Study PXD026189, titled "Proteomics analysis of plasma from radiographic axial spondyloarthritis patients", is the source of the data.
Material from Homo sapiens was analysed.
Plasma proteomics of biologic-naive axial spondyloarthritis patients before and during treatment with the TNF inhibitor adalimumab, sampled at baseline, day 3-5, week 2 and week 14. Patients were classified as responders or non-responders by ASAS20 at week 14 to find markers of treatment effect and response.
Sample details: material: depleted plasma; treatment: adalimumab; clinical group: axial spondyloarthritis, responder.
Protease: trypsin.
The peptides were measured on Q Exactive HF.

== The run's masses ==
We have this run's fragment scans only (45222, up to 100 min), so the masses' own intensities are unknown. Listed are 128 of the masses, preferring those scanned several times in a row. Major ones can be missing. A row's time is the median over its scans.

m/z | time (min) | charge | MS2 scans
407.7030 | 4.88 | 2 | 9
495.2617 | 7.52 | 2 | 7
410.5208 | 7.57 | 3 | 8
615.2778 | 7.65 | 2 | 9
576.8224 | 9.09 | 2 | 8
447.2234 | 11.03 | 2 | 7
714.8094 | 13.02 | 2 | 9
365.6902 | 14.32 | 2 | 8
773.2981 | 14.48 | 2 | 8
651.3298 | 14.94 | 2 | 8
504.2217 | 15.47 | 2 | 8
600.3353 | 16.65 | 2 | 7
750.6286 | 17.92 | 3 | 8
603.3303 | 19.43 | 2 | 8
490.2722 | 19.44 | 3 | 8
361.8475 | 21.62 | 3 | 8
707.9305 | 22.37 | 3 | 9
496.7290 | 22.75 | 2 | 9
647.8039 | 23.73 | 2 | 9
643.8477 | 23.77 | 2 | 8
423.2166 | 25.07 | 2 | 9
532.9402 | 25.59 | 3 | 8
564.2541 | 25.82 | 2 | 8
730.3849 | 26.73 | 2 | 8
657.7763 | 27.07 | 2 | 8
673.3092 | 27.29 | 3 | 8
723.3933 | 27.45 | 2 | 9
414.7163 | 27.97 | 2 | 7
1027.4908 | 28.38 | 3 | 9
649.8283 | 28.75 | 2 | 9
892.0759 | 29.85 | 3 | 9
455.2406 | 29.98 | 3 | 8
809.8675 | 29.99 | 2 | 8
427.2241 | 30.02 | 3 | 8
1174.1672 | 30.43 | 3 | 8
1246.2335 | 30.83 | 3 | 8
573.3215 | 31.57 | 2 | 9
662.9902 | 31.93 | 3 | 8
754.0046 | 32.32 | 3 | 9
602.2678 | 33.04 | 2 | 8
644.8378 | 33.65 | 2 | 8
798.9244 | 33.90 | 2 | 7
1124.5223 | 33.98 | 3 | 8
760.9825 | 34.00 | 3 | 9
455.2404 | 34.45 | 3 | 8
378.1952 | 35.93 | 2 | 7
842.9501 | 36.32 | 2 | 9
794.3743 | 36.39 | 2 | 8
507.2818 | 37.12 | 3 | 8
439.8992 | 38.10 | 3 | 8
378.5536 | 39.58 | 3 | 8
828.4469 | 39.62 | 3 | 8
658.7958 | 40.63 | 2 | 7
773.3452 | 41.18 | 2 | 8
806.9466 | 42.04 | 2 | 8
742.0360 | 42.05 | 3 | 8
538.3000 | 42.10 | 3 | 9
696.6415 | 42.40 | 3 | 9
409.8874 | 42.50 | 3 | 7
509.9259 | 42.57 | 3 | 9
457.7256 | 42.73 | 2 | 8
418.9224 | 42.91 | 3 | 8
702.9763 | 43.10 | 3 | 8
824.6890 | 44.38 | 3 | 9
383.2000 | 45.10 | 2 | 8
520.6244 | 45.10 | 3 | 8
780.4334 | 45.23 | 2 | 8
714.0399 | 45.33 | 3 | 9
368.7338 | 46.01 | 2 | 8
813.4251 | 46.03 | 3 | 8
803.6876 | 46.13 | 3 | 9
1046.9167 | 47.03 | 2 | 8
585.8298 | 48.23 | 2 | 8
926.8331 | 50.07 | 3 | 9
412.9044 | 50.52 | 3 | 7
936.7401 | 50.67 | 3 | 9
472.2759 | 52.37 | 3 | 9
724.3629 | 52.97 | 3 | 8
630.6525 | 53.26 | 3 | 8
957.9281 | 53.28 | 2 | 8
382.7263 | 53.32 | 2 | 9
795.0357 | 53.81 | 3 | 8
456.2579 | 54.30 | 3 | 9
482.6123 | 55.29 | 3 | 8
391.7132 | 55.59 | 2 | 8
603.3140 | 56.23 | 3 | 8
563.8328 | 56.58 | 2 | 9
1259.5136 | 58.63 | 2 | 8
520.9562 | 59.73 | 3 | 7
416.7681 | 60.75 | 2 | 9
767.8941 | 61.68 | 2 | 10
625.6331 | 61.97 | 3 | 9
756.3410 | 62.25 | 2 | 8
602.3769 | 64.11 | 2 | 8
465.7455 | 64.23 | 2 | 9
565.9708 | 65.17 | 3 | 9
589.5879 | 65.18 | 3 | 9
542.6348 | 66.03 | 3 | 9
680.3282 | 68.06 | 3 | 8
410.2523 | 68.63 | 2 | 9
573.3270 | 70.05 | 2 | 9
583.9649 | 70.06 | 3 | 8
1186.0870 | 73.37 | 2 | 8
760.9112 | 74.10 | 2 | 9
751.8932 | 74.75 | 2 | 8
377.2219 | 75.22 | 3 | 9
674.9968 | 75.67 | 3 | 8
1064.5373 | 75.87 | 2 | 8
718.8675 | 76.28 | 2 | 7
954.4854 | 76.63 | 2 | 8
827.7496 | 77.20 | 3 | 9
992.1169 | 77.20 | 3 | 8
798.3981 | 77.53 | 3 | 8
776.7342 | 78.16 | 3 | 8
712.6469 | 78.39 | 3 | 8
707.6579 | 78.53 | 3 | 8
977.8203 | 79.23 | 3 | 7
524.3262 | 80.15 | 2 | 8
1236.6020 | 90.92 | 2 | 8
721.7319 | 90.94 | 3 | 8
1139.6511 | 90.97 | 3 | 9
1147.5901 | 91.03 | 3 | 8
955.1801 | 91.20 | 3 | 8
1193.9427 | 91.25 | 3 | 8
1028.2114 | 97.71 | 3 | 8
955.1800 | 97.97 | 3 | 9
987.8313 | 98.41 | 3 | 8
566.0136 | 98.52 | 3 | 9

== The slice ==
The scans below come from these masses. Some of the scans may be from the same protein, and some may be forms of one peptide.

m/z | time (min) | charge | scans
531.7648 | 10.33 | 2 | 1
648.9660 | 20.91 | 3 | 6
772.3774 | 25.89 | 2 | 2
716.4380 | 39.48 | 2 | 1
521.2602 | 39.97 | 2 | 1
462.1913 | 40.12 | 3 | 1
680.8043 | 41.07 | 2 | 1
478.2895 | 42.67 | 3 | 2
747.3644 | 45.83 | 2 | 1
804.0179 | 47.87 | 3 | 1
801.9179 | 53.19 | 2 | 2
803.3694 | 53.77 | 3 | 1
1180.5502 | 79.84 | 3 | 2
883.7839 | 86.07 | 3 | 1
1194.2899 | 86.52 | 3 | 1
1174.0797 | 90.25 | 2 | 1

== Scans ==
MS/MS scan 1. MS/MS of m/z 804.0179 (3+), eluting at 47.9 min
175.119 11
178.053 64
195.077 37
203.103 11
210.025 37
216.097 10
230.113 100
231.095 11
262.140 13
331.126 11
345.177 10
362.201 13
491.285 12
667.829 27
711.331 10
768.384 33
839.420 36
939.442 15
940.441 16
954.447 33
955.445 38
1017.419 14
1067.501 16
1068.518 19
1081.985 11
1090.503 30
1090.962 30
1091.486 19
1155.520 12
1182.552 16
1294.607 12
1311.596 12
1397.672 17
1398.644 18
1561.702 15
Interpreted peaks: 216.097 (int. NT); 230.113 (b2); 262.140 (y2); 345.177 (int. TKD); 491.285 (y4); 768.384 (y6); 839.420 (y7); 954.447 (y8); 955.445 (y8 M+1); 1017.419 (y17^2+); 1090.962 (y18^2+); 1182.552 (y10); 1311.596 (y11); 1398.644 (y12); 1561.702 (y13)
Rank 1: TQFN[+0.9840]NNEYSQ[+0.9840]DLDAYNTKDK - possible; alternatively TQFNN[+0.9840]NEYSQ[+0.9840]DLDAYNTKDK - unlikely; alternatively TQFNNN[+0.9840]EYSQ[+0.9840]DLDAYNTKDK - unlikely

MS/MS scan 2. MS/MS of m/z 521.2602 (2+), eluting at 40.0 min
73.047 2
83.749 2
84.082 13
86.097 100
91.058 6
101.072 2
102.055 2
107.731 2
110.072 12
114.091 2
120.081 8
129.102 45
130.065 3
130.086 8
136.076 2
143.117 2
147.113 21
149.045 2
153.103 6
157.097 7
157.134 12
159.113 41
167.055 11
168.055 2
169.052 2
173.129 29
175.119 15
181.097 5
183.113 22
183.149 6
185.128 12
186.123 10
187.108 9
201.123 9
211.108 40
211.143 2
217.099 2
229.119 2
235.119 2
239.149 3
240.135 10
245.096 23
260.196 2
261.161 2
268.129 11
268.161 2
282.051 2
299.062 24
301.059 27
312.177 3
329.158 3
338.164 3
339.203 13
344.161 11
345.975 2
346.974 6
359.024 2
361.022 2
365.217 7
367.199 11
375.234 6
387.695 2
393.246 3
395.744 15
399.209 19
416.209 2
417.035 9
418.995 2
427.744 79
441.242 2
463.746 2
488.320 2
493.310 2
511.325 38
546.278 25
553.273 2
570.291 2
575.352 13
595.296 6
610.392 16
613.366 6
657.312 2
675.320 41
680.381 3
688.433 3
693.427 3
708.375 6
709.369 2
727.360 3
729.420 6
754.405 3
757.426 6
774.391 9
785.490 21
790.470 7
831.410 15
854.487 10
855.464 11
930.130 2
Interpreted peaks: 102.055 (Imm-E); 110.072 (Imm-H); 120.081 (Imm-F); 175.119 (y1); 183.113 (a2); 211.108 (b2); 240.135 (a3); 268.129 (b3); 312.177 (y2); 329.158 (y5-H2O^2+); 338.164 (y5^2+); 339.203 (a4); 367.199 (b4); 387.695 (y6^2+); 399.209 (y3); 416.209 (y7^2+); 546.278 (y4); 657.312 (y5-H2O); 675.320 (y5); 774.391 (y6); 831.410 (y7)
Rank 1: VQ[-17.0265]GVEFSHR - likely

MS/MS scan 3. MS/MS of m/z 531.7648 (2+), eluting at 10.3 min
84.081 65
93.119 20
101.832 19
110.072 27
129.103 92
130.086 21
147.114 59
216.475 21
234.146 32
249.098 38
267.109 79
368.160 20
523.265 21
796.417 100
Interpreted peaks: 84.081 (Imm-K-NH3); 110.072 (Imm-H); 129.103 (y1-H2O); 130.086 (y1-NH3); 147.114 (y1); 234.146 (y2); 249.098 (b2-H2O); 267.109 (b2); 368.160 (b3); 796.417 (y7)
Rank 1: EHTGQLYSK - confident

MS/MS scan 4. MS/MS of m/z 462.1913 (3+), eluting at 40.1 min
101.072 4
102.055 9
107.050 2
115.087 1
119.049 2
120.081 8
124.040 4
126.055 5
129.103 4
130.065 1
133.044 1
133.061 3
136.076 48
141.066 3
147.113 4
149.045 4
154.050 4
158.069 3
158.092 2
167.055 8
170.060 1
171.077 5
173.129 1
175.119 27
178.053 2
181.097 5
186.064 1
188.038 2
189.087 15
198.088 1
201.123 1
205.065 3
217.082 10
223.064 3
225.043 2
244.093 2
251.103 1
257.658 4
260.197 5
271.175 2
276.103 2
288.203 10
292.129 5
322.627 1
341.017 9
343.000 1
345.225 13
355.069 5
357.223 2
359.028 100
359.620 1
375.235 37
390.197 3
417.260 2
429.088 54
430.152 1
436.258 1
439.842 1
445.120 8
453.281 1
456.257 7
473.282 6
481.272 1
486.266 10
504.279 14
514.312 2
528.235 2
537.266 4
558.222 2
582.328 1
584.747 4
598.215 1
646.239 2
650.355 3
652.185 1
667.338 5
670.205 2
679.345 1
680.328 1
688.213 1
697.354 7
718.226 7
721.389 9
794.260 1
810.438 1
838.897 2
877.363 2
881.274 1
Interpreted peaks: 101.072 (Imm-Q); 102.055 (Imm-E); 136.076 (Imm-Y); 158.092 (y1-NH3); 175.119 (y1); 189.087 (a2); 217.082 (b2); 271.175 (y2-NH3); 288.203 (y2); 357.223 (y3-H2O); 375.235 (y3); 486.266 (y4-H2O); 504.279 (y4); 584.747 (y9^2+); 667.338 (y5); 718.226 (b6); 877.363 (y7)
Rank 1: SEYQADYESLR and an aluminium ion in place of three protons (+23.958 Da), position not fixed by the fragments - probable

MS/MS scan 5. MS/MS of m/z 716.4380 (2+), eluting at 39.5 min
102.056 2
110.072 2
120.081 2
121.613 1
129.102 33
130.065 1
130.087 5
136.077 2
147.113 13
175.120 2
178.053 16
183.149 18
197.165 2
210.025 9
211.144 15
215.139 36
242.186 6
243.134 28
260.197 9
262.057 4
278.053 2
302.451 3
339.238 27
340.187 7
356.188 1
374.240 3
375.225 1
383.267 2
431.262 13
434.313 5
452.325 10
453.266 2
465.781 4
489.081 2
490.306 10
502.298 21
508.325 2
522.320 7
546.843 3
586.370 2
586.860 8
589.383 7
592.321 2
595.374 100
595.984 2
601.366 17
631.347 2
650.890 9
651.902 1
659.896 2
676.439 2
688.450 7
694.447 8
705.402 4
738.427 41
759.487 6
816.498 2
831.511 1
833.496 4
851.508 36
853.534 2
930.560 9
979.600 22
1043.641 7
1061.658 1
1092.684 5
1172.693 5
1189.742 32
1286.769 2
Interpreted peaks: 102.056 (Imm-E); 110.072 (Imm-H); 129.102 (y1-H2O); 130.087 (y1-NH3); 147.113 (y1); 183.149 (int. PL-CO); 211.144 (int. PL); 215.139 (a2); 242.186 (y2-H2O); 243.134 (b2); 260.197 (y2); 339.238 (int. PLK); 340.187 (b3); 374.240 (y3); 431.262 (y4); 452.325 (int. PLKL); 453.266 (b4); 490.306 (y9^2+); 502.298 (y5); 546.843 (y10^2+); 586.860 (y11-NH3^2+); 589.383 (int. PLKLH); 595.374 (y11^2+); 601.366 (y6); 650.890 (y12-H2O^2+); 659.896 (y12^2+); 676.439 (b6-H2O); 688.450 (int. PLKLHV); 694.447 (b6); 738.427 (y7); 831.511 (b7); 851.508 (y8); 979.600 (y9); 1092.684 (y10); 1189.742 (y11)
Rank 1: LEPLKLHVAGNLK - confident

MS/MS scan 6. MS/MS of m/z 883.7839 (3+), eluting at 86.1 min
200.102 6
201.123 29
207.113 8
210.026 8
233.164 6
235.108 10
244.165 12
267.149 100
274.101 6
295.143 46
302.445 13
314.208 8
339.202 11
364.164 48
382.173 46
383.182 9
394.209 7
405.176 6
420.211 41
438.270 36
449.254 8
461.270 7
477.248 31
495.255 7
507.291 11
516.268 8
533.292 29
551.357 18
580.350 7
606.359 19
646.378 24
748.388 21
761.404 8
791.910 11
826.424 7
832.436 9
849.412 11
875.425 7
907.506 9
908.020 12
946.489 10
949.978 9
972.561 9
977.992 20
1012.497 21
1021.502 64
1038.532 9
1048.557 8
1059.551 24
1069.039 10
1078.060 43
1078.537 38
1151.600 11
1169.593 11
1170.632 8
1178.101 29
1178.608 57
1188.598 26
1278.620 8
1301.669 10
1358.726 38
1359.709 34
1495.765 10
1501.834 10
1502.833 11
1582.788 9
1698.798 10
Interpreted peaks: 201.123 (int. SL); 207.113 (int. FS-CO); 235.108 (int. FS); 267.149 (y5^2+); 274.101 (int. GTD); 295.143 (b2); 314.208 (int. SLL); 364.164 (b3-H2O); 382.173 (b3); 420.211 (y4); 461.270 (int. FSLL); 477.248 (b4-H2O); 495.255 (b4); 516.268 (y5-NH3); 533.292 (y5); 646.378 (y6); 748.388 (y14^2+); 761.404 (y7); 791.910 (y15^2+); 832.436 (y8); 849.412 (y16^2+); 946.489 (y9); 977.992 (y19^2+); 1012.497 (y20-H2O^2+); 1021.502 (y20^2+); 1059.551 (y10); 1069.039 (y21-H2O^2+); 1078.060 (y21^2+); 1169.593 (y23-NH3^2+); 1178.101 (y23^2+); 1178.608 (y23^2+ M+1); 1188.598 (y11); 1301.669 (y12); 1358.726 (y13); 1495.765 (y14); 1582.788 (y15)
Rank 1: FFSLLSGSLN[+0.9840]SHGLELNADILGTDK - confident

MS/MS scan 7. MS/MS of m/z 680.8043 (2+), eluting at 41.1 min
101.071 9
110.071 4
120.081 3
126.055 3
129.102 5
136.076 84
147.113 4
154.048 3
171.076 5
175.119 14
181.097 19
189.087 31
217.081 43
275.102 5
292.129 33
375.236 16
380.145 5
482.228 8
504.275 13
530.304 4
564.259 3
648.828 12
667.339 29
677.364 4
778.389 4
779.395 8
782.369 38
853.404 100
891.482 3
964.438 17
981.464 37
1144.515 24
Against scan 4, the neutral mass is about 23.96 Da lighter. The peaks in common include that scan's b2, y1, y3, y4 and y5. Moved by the same mass: scan 4's y7 to 853.404.
Interpreted peaks: 101.071 (Imm-Q); 136.076 (Imm-Y); 175.119 (y1); 189.087 (a2); 217.081 (b2); 292.129 (int. YQ); 375.236 (y3); 380.145 (b3); 482.228 (y8-H2O^2+); 504.275 (y4); 564.259 (y9-NH3^2+); 667.339 (y5); 782.369 (y6); 853.404 (y7); 964.438 (y8-NH3); 981.464 (y8); 1144.515 (y9)
Rank 1: SEYQADYESLR - confident

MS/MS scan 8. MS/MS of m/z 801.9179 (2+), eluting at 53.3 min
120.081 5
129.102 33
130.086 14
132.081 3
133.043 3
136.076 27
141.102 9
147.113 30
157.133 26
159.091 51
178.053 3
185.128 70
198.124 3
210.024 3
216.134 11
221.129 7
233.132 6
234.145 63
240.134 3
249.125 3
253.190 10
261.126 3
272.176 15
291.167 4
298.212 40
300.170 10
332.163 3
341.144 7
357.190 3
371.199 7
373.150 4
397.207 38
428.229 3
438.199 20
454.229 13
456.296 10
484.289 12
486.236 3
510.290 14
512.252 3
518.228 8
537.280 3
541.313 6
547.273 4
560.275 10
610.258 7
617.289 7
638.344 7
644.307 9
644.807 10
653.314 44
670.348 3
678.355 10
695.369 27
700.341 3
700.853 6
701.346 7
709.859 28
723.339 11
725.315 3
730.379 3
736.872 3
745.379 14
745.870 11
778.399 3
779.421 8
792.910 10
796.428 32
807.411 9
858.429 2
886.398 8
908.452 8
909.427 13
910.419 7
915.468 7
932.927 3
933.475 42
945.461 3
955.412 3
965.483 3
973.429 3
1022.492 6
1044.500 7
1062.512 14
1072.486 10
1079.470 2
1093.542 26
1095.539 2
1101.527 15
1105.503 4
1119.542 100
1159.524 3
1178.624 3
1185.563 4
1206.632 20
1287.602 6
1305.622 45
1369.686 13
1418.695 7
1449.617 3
Against scan 3, this peptide measures about 540.31 Da heavier. The peaks in common include that scan's y1, y2 and y7. Shifted by that mass: that scan's b2 to 807.411 (b7 here), b3 to 908.452 (b8 here).
Interpreted peaks: 129.102 (y1-H2O); 130.086 (y1-NH3); 136.076 (Imm-Y); 147.113 (y1); 157.133 (a2); 159.091 (Imm-W); 185.128 (b2); 216.134 (y2-H2O); 234.145 (y2); 272.176 (int. LW-CO); 298.212 (b3); 300.170 (int. LW); 357.190 (int. LWG); 373.150 (int. WGE); 397.207 (y3); 428.229 (int. ALWG); 456.296 (a4); 484.289 (b4); 486.236 (int. LWGE); 510.290 (y4); 541.313 (b5); 547.273 (b10^2+); 560.275 (y10^2+); 638.344 (y5); 644.307 (y11-H2O^2+); 644.807 (y11-NH3^2+); 653.314 (y11^2+); 670.348 (b6); 678.355 (y6-NH3); 695.369 (y6); 700.853 (y12-H2O^2+); 701.346 (y12-NH3^2+); 709.859 (y12^2+); 736.872 (y13-NH3^2+); 745.379 (y13^2+); 778.399 (y7-H2O); 779.421 (a7); 792.910 (prec-H2O^2+); 796.428 (y7); 807.411 (b7); 908.452 (b8); 915.468 (y8-H2O); 933.475 (y8); 965.483 (b9); 1044.500 (y9-H2O); 1062.512 (y9); 1093.542 (b10); 1101.527 (y10-H2O); 1119.542 (y10); 1178.624 (a11); 1206.632 (b11); 1287.602 (y11-H2O); 1305.622 (y11); 1369.686 (b12); 1418.695 (y12)
Rank 1: LALWGEHTGQLYSK - confident
Likely interfering peptide: M[+15.9949]LADAPPQDPSC[+57.0215]C[+57.0215]SGALYYGSK (3+, m/z 802.01): 261.126 (b2); 291.167 (y3); 332.163 (b3); 454.229 (y4); 518.228 (b5); 617.289 (y5); 730.379 (y6); 858.429 (y8); 945.461 (y9); 955.412 (b9); 1105.503 (y10); 1449.617 (y13)

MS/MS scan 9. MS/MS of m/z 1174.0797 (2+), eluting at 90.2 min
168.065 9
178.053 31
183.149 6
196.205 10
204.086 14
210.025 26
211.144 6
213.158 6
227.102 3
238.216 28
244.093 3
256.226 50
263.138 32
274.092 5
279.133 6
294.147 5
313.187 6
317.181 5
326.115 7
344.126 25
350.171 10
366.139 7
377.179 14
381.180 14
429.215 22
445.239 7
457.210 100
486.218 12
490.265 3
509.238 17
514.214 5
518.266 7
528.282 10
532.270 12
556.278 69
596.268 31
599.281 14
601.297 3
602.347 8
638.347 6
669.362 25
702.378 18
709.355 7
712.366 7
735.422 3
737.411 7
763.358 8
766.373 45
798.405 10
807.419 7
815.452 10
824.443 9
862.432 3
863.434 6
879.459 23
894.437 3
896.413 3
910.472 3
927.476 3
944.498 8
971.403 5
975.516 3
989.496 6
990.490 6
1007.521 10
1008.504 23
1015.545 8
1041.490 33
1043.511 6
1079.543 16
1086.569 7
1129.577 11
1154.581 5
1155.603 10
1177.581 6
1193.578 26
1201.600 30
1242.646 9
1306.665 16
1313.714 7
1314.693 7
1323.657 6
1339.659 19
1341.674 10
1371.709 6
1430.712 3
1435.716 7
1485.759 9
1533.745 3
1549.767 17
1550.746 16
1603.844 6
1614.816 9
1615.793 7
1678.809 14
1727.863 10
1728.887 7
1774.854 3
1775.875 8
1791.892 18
Interpreted peaks: 213.158 (int. LV); 244.093 (int. EN); 294.147 (y2); 317.181 (y3-CH4SO); 326.115 (b3-H2O); 344.126 (b3); 381.180 (y3); 429.215 (a4); 445.239 (y5-CH4SO); 457.210 (b4); 486.218 (int. LENE); 509.238 (y5); 528.282 (a5); 532.270 (y6-CH4SO); 556.278 (b5); 596.268 (y6); 669.362 (b6); 702.378 (y8-CH4SO); 709.355 (y7); 766.373 (y8); 798.405 (b7); 862.432 (y9-NH3); 879.459 (y9); 894.437 (b8-H2O); 944.498 (y10-CH4SO); 990.490 (y10-H2O); 1008.504 (y10); 1015.545 (y11-CH4SO); 1041.490 (b9); 1079.543 (y11); 1129.577 (y12-CH4SO); 1154.581 (b10); 1193.578 (y12); 1306.665 (y13); 1339.659 (b12); 1371.709 (y14-CH4SO); 1435.716 (y14); 1485.759 (y15-CH4SO); 1549.767 (y15); 1678.809 (y16); 1774.854 (y17-NH3); 1791.892 (y17)
Rank 1: C[+39.9949]SLLVLENELNAELGLSGASM[+15.9949]K - likely

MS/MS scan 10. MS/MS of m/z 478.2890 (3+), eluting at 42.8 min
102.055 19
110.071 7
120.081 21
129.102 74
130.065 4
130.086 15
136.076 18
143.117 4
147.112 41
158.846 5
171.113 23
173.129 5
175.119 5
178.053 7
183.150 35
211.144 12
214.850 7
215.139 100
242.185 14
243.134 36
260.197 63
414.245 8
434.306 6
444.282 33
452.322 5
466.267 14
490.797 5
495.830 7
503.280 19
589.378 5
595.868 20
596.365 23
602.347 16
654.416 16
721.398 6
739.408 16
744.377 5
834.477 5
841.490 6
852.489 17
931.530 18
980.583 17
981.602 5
Against scan 5, this peptide measures about 0.98 Da heavier. The peaks in common include scan 5's b2, y1 and y2. Moved by the same mass: that scan's y5 to 503.280, y6 to 602.347, y7 to 739.408, y8 to 852.489, y9 to 980.583.
Interpreted peaks: 102.055 (Imm-E); 110.071 (Imm-H); 129.102 (y1-H2O); 130.086 (y1-NH3); 143.117 (int. VA-CO); 147.112 (y1); 171.113 (int. VA); 183.150 (int. PL-CO); 211.144 (int. PL); 215.139 (a2); 242.185 (y2-H2O); 243.134 (b2); 260.197 (y2); 452.322 (int. PLKL); 490.797 (y9^2+); 503.280 (y5); 589.378 (int. PLKLH); 595.868 (y11^2+); 596.365 (y11^2+ M+1); 602.347 (y6); 739.408 (y7); 852.489 (y8); 980.583 (y9)
Rank 1: LEPLKLHVAGN[+0.9840]LK - confident

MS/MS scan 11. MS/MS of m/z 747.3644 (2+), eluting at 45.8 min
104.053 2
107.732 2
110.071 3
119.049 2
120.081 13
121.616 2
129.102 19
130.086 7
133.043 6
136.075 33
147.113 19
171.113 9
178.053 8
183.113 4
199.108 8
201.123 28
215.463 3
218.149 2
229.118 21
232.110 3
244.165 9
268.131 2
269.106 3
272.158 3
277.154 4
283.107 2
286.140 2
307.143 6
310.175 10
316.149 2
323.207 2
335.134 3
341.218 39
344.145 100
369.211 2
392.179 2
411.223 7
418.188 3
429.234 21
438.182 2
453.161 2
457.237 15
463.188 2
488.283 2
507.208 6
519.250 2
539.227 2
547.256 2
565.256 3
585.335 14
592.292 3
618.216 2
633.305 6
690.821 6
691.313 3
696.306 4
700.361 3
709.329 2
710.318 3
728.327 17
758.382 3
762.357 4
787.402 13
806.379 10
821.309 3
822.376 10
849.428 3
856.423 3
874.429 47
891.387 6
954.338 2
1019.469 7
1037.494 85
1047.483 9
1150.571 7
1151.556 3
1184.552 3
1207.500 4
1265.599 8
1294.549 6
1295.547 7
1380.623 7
Interpreted peaks: 120.081 (Imm-F); 129.102 (y1-H2O); 130.086 (y1-NH3); 136.075 (Imm-Y); 147.113 (y1); 201.123 (a2); 229.118 (b2); 277.154 (int. IY); 310.175 (y2); 316.149 (a3); 344.145 (b3); 392.179 (int. N[+0.9840]IY); 429.234 (a4); 453.161 (int. YSSD); 457.237 (b4); 507.208 (int. DN[+0.9840]IY); 519.250 (b9^2+); 585.335 (y4); 633.305 (y10^2+); 690.821 (y11^2+); 700.361 (y5); 787.402 (y6); 856.423 (y7-H2O); 874.429 (y7); 891.387 (b8-H2O); 1019.469 (b9-H2O); 1037.494 (b9); 1150.571 (y9); 1184.552 (b10); 1265.599 (y10); 1380.623 (y11)
Rank 1: LDN[+0.9840]IYSSDKFYK - confident

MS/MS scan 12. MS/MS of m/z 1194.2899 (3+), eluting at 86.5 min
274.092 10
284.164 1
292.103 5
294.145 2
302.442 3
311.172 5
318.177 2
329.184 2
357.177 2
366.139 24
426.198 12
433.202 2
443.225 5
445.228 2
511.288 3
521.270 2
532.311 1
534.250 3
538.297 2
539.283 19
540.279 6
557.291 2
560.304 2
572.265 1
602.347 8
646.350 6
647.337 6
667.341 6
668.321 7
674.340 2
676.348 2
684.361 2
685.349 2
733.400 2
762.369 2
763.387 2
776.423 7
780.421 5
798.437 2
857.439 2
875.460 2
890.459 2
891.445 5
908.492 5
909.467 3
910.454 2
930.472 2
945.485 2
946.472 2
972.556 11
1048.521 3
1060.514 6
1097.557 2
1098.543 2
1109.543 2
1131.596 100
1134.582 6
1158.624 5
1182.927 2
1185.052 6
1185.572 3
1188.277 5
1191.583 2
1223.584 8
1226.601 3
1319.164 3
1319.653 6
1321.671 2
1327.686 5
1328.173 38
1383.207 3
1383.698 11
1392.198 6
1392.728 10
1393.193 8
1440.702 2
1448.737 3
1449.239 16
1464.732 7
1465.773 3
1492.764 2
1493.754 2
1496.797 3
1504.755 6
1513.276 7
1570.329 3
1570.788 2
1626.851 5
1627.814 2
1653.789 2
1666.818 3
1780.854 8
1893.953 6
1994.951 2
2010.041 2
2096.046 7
Interpreted peaks: 311.172 (b3-H2O); 318.177 (y3); 329.184 (b3); 357.177 (int. NLQ[+0.9840]); 426.198 (b4-NH3); 433.202 (y4); 443.225 (b4); 534.250 (y5); 538.297 (b5-H2O); 539.283 (b5-NH3); 560.304 (int. PYSLV); 647.337 (y6); 667.341 (b6-H2O); 668.321 (b6-NH3); 676.348 (y12^2+); 685.349 (b6); 762.369 (y7); 780.421 (b7-H2O); 798.437 (b7); 857.439 (y8-H2O); 875.460 (y8); 908.492 (b8-H2O); 909.467 (b8-NH3); 946.472 (y9); 1048.521 (y19^2+); 1060.514 (y10); 1188.277 (prec-H2O^3+); 1223.584 (y11); 1319.164 (y24-H2O^2+); 1319.653 (y24-NH3^2+); 1328.173 (y24^2+); 1383.207 (y25-H2O^2+); 1383.698 (y25-NH3^2+); 1392.198 (y25^2+); 1448.737 (y26^2+); 1504.755 (y27-NH3^2+); 1513.276 (y27^2+); 1626.851 (y29^2+); 1666.818 (y15); 1780.854 (y16); 1893.953 (y17); 2096.046 (y19)
Rank 1: QTVNLQ[+0.9840]LQPYSLVTTLNSDLKYNALDLTN[+0.9840]NGK - likely; alternatively QTVNLQ[+0.9840]LQPYSLVTTLNSDLKYNALDLTNN[+0.9840]GK - unlikely

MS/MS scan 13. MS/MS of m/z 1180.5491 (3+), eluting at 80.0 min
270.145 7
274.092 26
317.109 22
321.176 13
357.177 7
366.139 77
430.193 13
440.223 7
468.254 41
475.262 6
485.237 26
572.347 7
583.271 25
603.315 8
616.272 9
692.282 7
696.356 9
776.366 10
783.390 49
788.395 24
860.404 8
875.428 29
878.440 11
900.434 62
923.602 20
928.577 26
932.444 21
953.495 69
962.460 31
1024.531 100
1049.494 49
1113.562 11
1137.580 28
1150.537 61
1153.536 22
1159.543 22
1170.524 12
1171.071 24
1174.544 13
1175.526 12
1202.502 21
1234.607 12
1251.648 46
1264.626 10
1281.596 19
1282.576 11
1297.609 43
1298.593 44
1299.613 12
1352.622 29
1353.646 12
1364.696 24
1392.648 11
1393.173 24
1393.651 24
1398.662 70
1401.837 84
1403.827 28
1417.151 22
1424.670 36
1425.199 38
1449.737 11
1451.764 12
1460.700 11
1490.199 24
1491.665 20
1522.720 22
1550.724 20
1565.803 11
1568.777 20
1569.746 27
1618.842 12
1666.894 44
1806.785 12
Interpreted peaks: 317.109 (int. SND); 321.176 (y3); 430.193 (b4); 440.223 (y8-NH3^2+); 468.254 (y4); 583.271 (y5); 692.282 (b6); 696.356 (y6); 783.390 (y7); 953.495 (y9); 1024.531 (y10); 1171.071 (y21^2+); 1174.544 (prec-H2O^3+); 1234.607 (y12-NH3); 1251.648 (y12); 1424.670 (y26^2+); 1451.764 (y14); 1490.199 (y27^2+); 1565.803 (y15); 1666.894 (y16)
Rank 1: LSNDMMGSYAEM[+15.9949]KFDHTNSLNIAGLSLDFSSK - probable

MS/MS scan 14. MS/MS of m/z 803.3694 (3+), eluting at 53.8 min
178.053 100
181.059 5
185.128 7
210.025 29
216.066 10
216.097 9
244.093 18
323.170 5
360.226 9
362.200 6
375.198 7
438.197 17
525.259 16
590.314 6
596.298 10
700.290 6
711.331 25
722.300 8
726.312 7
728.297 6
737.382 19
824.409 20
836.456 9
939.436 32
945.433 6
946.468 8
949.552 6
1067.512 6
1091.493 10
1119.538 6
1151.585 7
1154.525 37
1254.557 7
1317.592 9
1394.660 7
Interpreted peaks: 362.200 (y3); 525.259 (y4); 596.298 (y5); 711.331 (y6); 726.312 (b12-H2O^2+); 824.409 (y7); 939.436 (y8); 945.433 (b8-NH3); 1091.493 (b9); 1154.525 (y10); 1254.557 (b10); 1317.592 (y11)
Rank 1: LKTQ[+0.9840]FN[+0.9840]NNEYSQDLDAYNTK - unlikely; alternatively LKTQ[+0.9840]FNN[+0.9840]NEYSQDLDAYNTK - unlikely; alternatively LKTQ[+0.9840]FNNN[+0.9840]EYSQDLDAYNTK - unlikely; alternatively LKTQFN[+0.9840]N[+0.9840]NEYSQDLDAYNTK - unlikely

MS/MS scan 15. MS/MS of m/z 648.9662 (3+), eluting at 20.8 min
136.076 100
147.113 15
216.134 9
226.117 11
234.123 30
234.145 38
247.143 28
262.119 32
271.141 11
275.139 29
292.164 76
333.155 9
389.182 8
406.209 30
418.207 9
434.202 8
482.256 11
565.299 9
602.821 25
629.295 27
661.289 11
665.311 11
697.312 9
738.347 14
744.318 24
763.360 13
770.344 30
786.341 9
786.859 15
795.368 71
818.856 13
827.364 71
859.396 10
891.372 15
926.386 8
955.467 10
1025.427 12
Interpreted peaks: 136.076 (Imm-Y); 147.113 (y1); 216.134 (y2-H2O); 234.123 (int. NF-CO); 234.145 (y2); 262.119 (int. NF); 275.139 (b2-NH3); 292.164 (b2); 333.155 (int. NFA); 389.182 (b3-NH3); 406.209 (b3); 434.202 (int. NFAT); 482.256 (y4); 565.299 (y5-CH4SO); 629.295 (y5); 661.289 (y11^2+); 738.347 (y13-CH4SO^2+); 744.318 (y6); 770.344 (y13^2+); 795.368 (b7-NH3); 818.856 (y14-NH3^2+); 827.364 (y14^2+); 891.372 (y7)
Rank 1: YKNFATSNKM[+15.9949]DM[+15.9949]TFSK - confident

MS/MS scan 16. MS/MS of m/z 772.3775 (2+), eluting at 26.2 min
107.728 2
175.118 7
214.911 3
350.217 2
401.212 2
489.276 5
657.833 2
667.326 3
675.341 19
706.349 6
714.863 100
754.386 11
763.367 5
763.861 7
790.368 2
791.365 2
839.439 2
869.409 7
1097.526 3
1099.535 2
Interpreted peaks: 175.118 (y1); 489.276 (y4); 675.341 (y6); 706.349 (y13-NH3^2+); 714.863 (y13^2+); 754.386 (b7); 763.367 (prec-H2O^2+); 763.861 (prec-NH3^2+); 790.368 (y7); 869.409 (b8)
Rank 1: DPNTGRLN[+0.9840]GESNLR - probable

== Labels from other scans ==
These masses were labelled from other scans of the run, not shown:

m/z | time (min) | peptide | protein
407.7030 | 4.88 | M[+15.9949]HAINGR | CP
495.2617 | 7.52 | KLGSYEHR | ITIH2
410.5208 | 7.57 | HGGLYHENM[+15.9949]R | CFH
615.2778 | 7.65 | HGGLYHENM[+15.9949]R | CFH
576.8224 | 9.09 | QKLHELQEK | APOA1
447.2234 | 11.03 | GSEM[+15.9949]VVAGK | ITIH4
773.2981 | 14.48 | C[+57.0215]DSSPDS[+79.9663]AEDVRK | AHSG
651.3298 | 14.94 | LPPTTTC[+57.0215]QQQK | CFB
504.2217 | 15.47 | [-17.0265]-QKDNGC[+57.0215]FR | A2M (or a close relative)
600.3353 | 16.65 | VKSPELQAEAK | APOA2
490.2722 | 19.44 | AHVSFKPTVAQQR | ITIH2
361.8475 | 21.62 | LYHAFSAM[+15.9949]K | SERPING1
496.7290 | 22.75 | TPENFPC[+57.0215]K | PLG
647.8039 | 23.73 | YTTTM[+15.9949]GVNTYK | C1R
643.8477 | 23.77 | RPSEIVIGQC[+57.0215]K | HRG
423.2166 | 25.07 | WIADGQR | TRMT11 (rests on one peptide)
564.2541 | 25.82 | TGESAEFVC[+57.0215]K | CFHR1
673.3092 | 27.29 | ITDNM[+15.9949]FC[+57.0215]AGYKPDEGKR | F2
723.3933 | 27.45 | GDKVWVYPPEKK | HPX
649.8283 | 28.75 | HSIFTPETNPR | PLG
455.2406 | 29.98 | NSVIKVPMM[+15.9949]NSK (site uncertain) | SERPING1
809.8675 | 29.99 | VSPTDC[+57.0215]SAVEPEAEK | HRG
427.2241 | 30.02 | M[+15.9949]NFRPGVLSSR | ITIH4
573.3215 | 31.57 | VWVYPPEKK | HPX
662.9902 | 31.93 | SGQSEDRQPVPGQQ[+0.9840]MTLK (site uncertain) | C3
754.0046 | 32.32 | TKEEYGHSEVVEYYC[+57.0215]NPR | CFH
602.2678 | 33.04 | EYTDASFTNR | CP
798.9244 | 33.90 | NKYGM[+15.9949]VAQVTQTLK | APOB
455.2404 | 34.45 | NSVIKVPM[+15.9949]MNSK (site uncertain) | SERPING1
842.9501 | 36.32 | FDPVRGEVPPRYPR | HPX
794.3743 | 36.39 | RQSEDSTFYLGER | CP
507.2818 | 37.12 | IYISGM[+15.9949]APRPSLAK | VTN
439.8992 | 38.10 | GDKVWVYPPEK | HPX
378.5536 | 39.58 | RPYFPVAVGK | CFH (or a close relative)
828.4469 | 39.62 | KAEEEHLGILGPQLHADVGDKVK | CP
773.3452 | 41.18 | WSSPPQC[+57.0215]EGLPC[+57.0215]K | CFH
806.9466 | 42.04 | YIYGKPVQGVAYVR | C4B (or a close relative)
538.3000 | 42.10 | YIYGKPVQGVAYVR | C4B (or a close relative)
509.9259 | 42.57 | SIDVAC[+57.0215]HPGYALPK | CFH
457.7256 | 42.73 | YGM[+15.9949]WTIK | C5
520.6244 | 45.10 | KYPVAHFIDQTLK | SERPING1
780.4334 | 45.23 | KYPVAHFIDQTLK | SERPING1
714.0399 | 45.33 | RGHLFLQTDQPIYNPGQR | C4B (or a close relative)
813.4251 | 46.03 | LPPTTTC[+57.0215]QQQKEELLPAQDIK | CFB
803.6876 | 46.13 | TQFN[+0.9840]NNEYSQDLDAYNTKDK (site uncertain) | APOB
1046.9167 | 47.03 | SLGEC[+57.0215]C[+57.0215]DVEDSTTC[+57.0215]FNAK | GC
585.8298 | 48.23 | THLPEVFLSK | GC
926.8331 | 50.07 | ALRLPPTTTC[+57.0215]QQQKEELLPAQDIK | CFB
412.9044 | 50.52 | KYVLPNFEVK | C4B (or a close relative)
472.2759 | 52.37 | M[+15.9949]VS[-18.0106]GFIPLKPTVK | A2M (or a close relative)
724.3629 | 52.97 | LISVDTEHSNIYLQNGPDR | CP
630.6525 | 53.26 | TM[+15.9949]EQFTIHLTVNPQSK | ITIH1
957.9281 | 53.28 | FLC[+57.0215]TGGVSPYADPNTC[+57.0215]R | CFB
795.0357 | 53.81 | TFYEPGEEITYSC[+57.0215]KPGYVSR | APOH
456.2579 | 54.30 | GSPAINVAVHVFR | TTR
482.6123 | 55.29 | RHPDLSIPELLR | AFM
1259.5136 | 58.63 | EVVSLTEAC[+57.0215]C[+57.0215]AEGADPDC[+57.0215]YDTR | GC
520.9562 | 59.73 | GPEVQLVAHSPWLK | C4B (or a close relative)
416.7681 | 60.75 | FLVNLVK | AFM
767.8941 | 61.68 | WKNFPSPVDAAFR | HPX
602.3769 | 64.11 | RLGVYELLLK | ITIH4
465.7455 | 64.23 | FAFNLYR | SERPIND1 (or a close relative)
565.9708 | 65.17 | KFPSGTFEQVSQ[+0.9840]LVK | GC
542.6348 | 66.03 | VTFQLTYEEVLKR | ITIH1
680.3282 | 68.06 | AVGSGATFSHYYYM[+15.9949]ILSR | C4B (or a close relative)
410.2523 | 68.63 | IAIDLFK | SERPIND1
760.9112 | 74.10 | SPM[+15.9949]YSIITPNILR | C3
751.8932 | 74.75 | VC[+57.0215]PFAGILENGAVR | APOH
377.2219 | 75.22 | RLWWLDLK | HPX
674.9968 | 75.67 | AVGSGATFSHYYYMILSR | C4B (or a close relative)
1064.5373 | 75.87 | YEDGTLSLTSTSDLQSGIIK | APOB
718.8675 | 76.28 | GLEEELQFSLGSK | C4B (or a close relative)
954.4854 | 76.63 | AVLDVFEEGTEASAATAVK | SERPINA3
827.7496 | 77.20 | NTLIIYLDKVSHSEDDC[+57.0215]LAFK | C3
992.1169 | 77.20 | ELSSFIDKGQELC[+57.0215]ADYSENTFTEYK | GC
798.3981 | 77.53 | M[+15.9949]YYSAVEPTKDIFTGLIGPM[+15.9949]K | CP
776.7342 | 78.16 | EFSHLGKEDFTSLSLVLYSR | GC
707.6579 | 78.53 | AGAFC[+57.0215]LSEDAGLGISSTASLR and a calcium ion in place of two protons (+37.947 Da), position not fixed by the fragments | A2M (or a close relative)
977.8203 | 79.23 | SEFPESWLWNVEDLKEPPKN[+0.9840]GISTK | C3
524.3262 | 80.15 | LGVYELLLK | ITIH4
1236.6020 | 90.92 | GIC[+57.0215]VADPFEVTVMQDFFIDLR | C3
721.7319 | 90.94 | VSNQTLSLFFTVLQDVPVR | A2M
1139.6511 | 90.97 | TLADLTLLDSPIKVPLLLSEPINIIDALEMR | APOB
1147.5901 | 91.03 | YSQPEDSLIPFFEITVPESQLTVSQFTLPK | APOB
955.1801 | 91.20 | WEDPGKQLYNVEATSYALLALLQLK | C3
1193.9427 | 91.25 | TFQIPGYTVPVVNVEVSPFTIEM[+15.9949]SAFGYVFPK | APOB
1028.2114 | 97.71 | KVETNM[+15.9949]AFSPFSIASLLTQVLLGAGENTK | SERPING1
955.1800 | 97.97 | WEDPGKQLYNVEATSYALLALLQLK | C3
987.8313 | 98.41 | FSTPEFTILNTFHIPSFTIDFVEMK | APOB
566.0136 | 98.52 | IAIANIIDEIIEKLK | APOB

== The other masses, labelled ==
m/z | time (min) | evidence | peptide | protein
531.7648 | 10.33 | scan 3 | EHTGQLYSK | APOB
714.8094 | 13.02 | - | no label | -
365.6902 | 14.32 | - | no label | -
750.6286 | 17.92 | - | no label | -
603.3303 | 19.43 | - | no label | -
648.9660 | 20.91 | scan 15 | YKNFATSNKM[+15.9949]DM[+15.9949]TFSK | APOB
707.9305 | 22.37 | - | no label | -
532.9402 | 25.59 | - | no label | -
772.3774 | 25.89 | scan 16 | DPNTGRLN[+0.9840]GESNLR | APOB
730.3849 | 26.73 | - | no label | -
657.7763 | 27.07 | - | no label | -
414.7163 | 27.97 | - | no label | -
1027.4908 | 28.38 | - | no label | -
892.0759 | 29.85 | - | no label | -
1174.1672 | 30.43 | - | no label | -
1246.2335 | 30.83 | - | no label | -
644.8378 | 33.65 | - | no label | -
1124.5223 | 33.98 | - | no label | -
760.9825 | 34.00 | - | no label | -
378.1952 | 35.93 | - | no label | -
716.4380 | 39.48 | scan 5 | LEPLKLHVAGNLK | APOB
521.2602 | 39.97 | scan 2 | VQ[-17.0265]GVEFSHR (uncertain) | APOB, if the peptide is right
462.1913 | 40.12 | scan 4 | SEYQADYESLR with an aluminium ion in place of three protons (+23.958 Da) (unlocalised) | APOB
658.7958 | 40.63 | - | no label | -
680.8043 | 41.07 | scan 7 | SEYQADYESLR | APOB
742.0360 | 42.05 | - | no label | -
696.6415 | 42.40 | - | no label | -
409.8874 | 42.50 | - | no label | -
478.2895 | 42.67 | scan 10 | LEPLKLHVAGN[+0.9840]LK | APOB
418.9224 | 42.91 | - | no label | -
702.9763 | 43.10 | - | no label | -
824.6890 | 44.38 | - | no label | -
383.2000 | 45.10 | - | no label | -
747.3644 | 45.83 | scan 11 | LDN[+0.9840]IYSSDKFYK | APOB
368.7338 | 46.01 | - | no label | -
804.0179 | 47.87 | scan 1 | TQFN[+0.9840]NNEYSQ[+0.9840]DLDAYNTKDK (site uncertain) | APOB
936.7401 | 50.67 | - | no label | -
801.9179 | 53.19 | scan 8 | LALWGEHTGQLYSK | APOB
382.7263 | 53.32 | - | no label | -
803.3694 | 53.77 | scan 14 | LKTQ[+0.9840]FN[+0.9840]NNEYSQDLDAYNTK (only a guess) | APOB, if the peptide is right
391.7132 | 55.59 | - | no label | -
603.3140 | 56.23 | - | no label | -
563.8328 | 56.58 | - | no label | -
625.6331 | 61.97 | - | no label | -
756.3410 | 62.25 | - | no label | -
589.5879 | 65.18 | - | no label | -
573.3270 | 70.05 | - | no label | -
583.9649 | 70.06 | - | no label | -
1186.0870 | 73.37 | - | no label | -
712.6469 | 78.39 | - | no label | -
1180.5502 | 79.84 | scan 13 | LSNDMMGSYAEM[+15.9949]KFDHTNSLNIAGLSLDFSSK | APOB
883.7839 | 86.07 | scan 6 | FFSLLSGSLN[+0.9840]SHGLELNADILGTDK | APOB
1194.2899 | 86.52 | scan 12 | QTVNLQ[+0.9840]LQPYSLVTTLNSDLKYNALDLTN[+0.9840]NGK (site uncertain) | APOB
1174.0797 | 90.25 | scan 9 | C[+39.9949]SLLVLENELNAELGLSGASM[+15.9949]K (uncertain) | APOB, if the peptide is right

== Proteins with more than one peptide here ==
- Scans 1, 3, 4, 5, 6, 7, 8, 10, 11, 12, 13, 15 and 16: 11 peptides of Apolipoprotein B-100 (APOB, P04114). These scans cover residues 1508-1521, 1578-1593, 1600-1635, 1738-1813, 1816-1828, 1917-1930 and 1985-2004 of its 4563 residues. Scans 2, 9 and 14 may belong here too.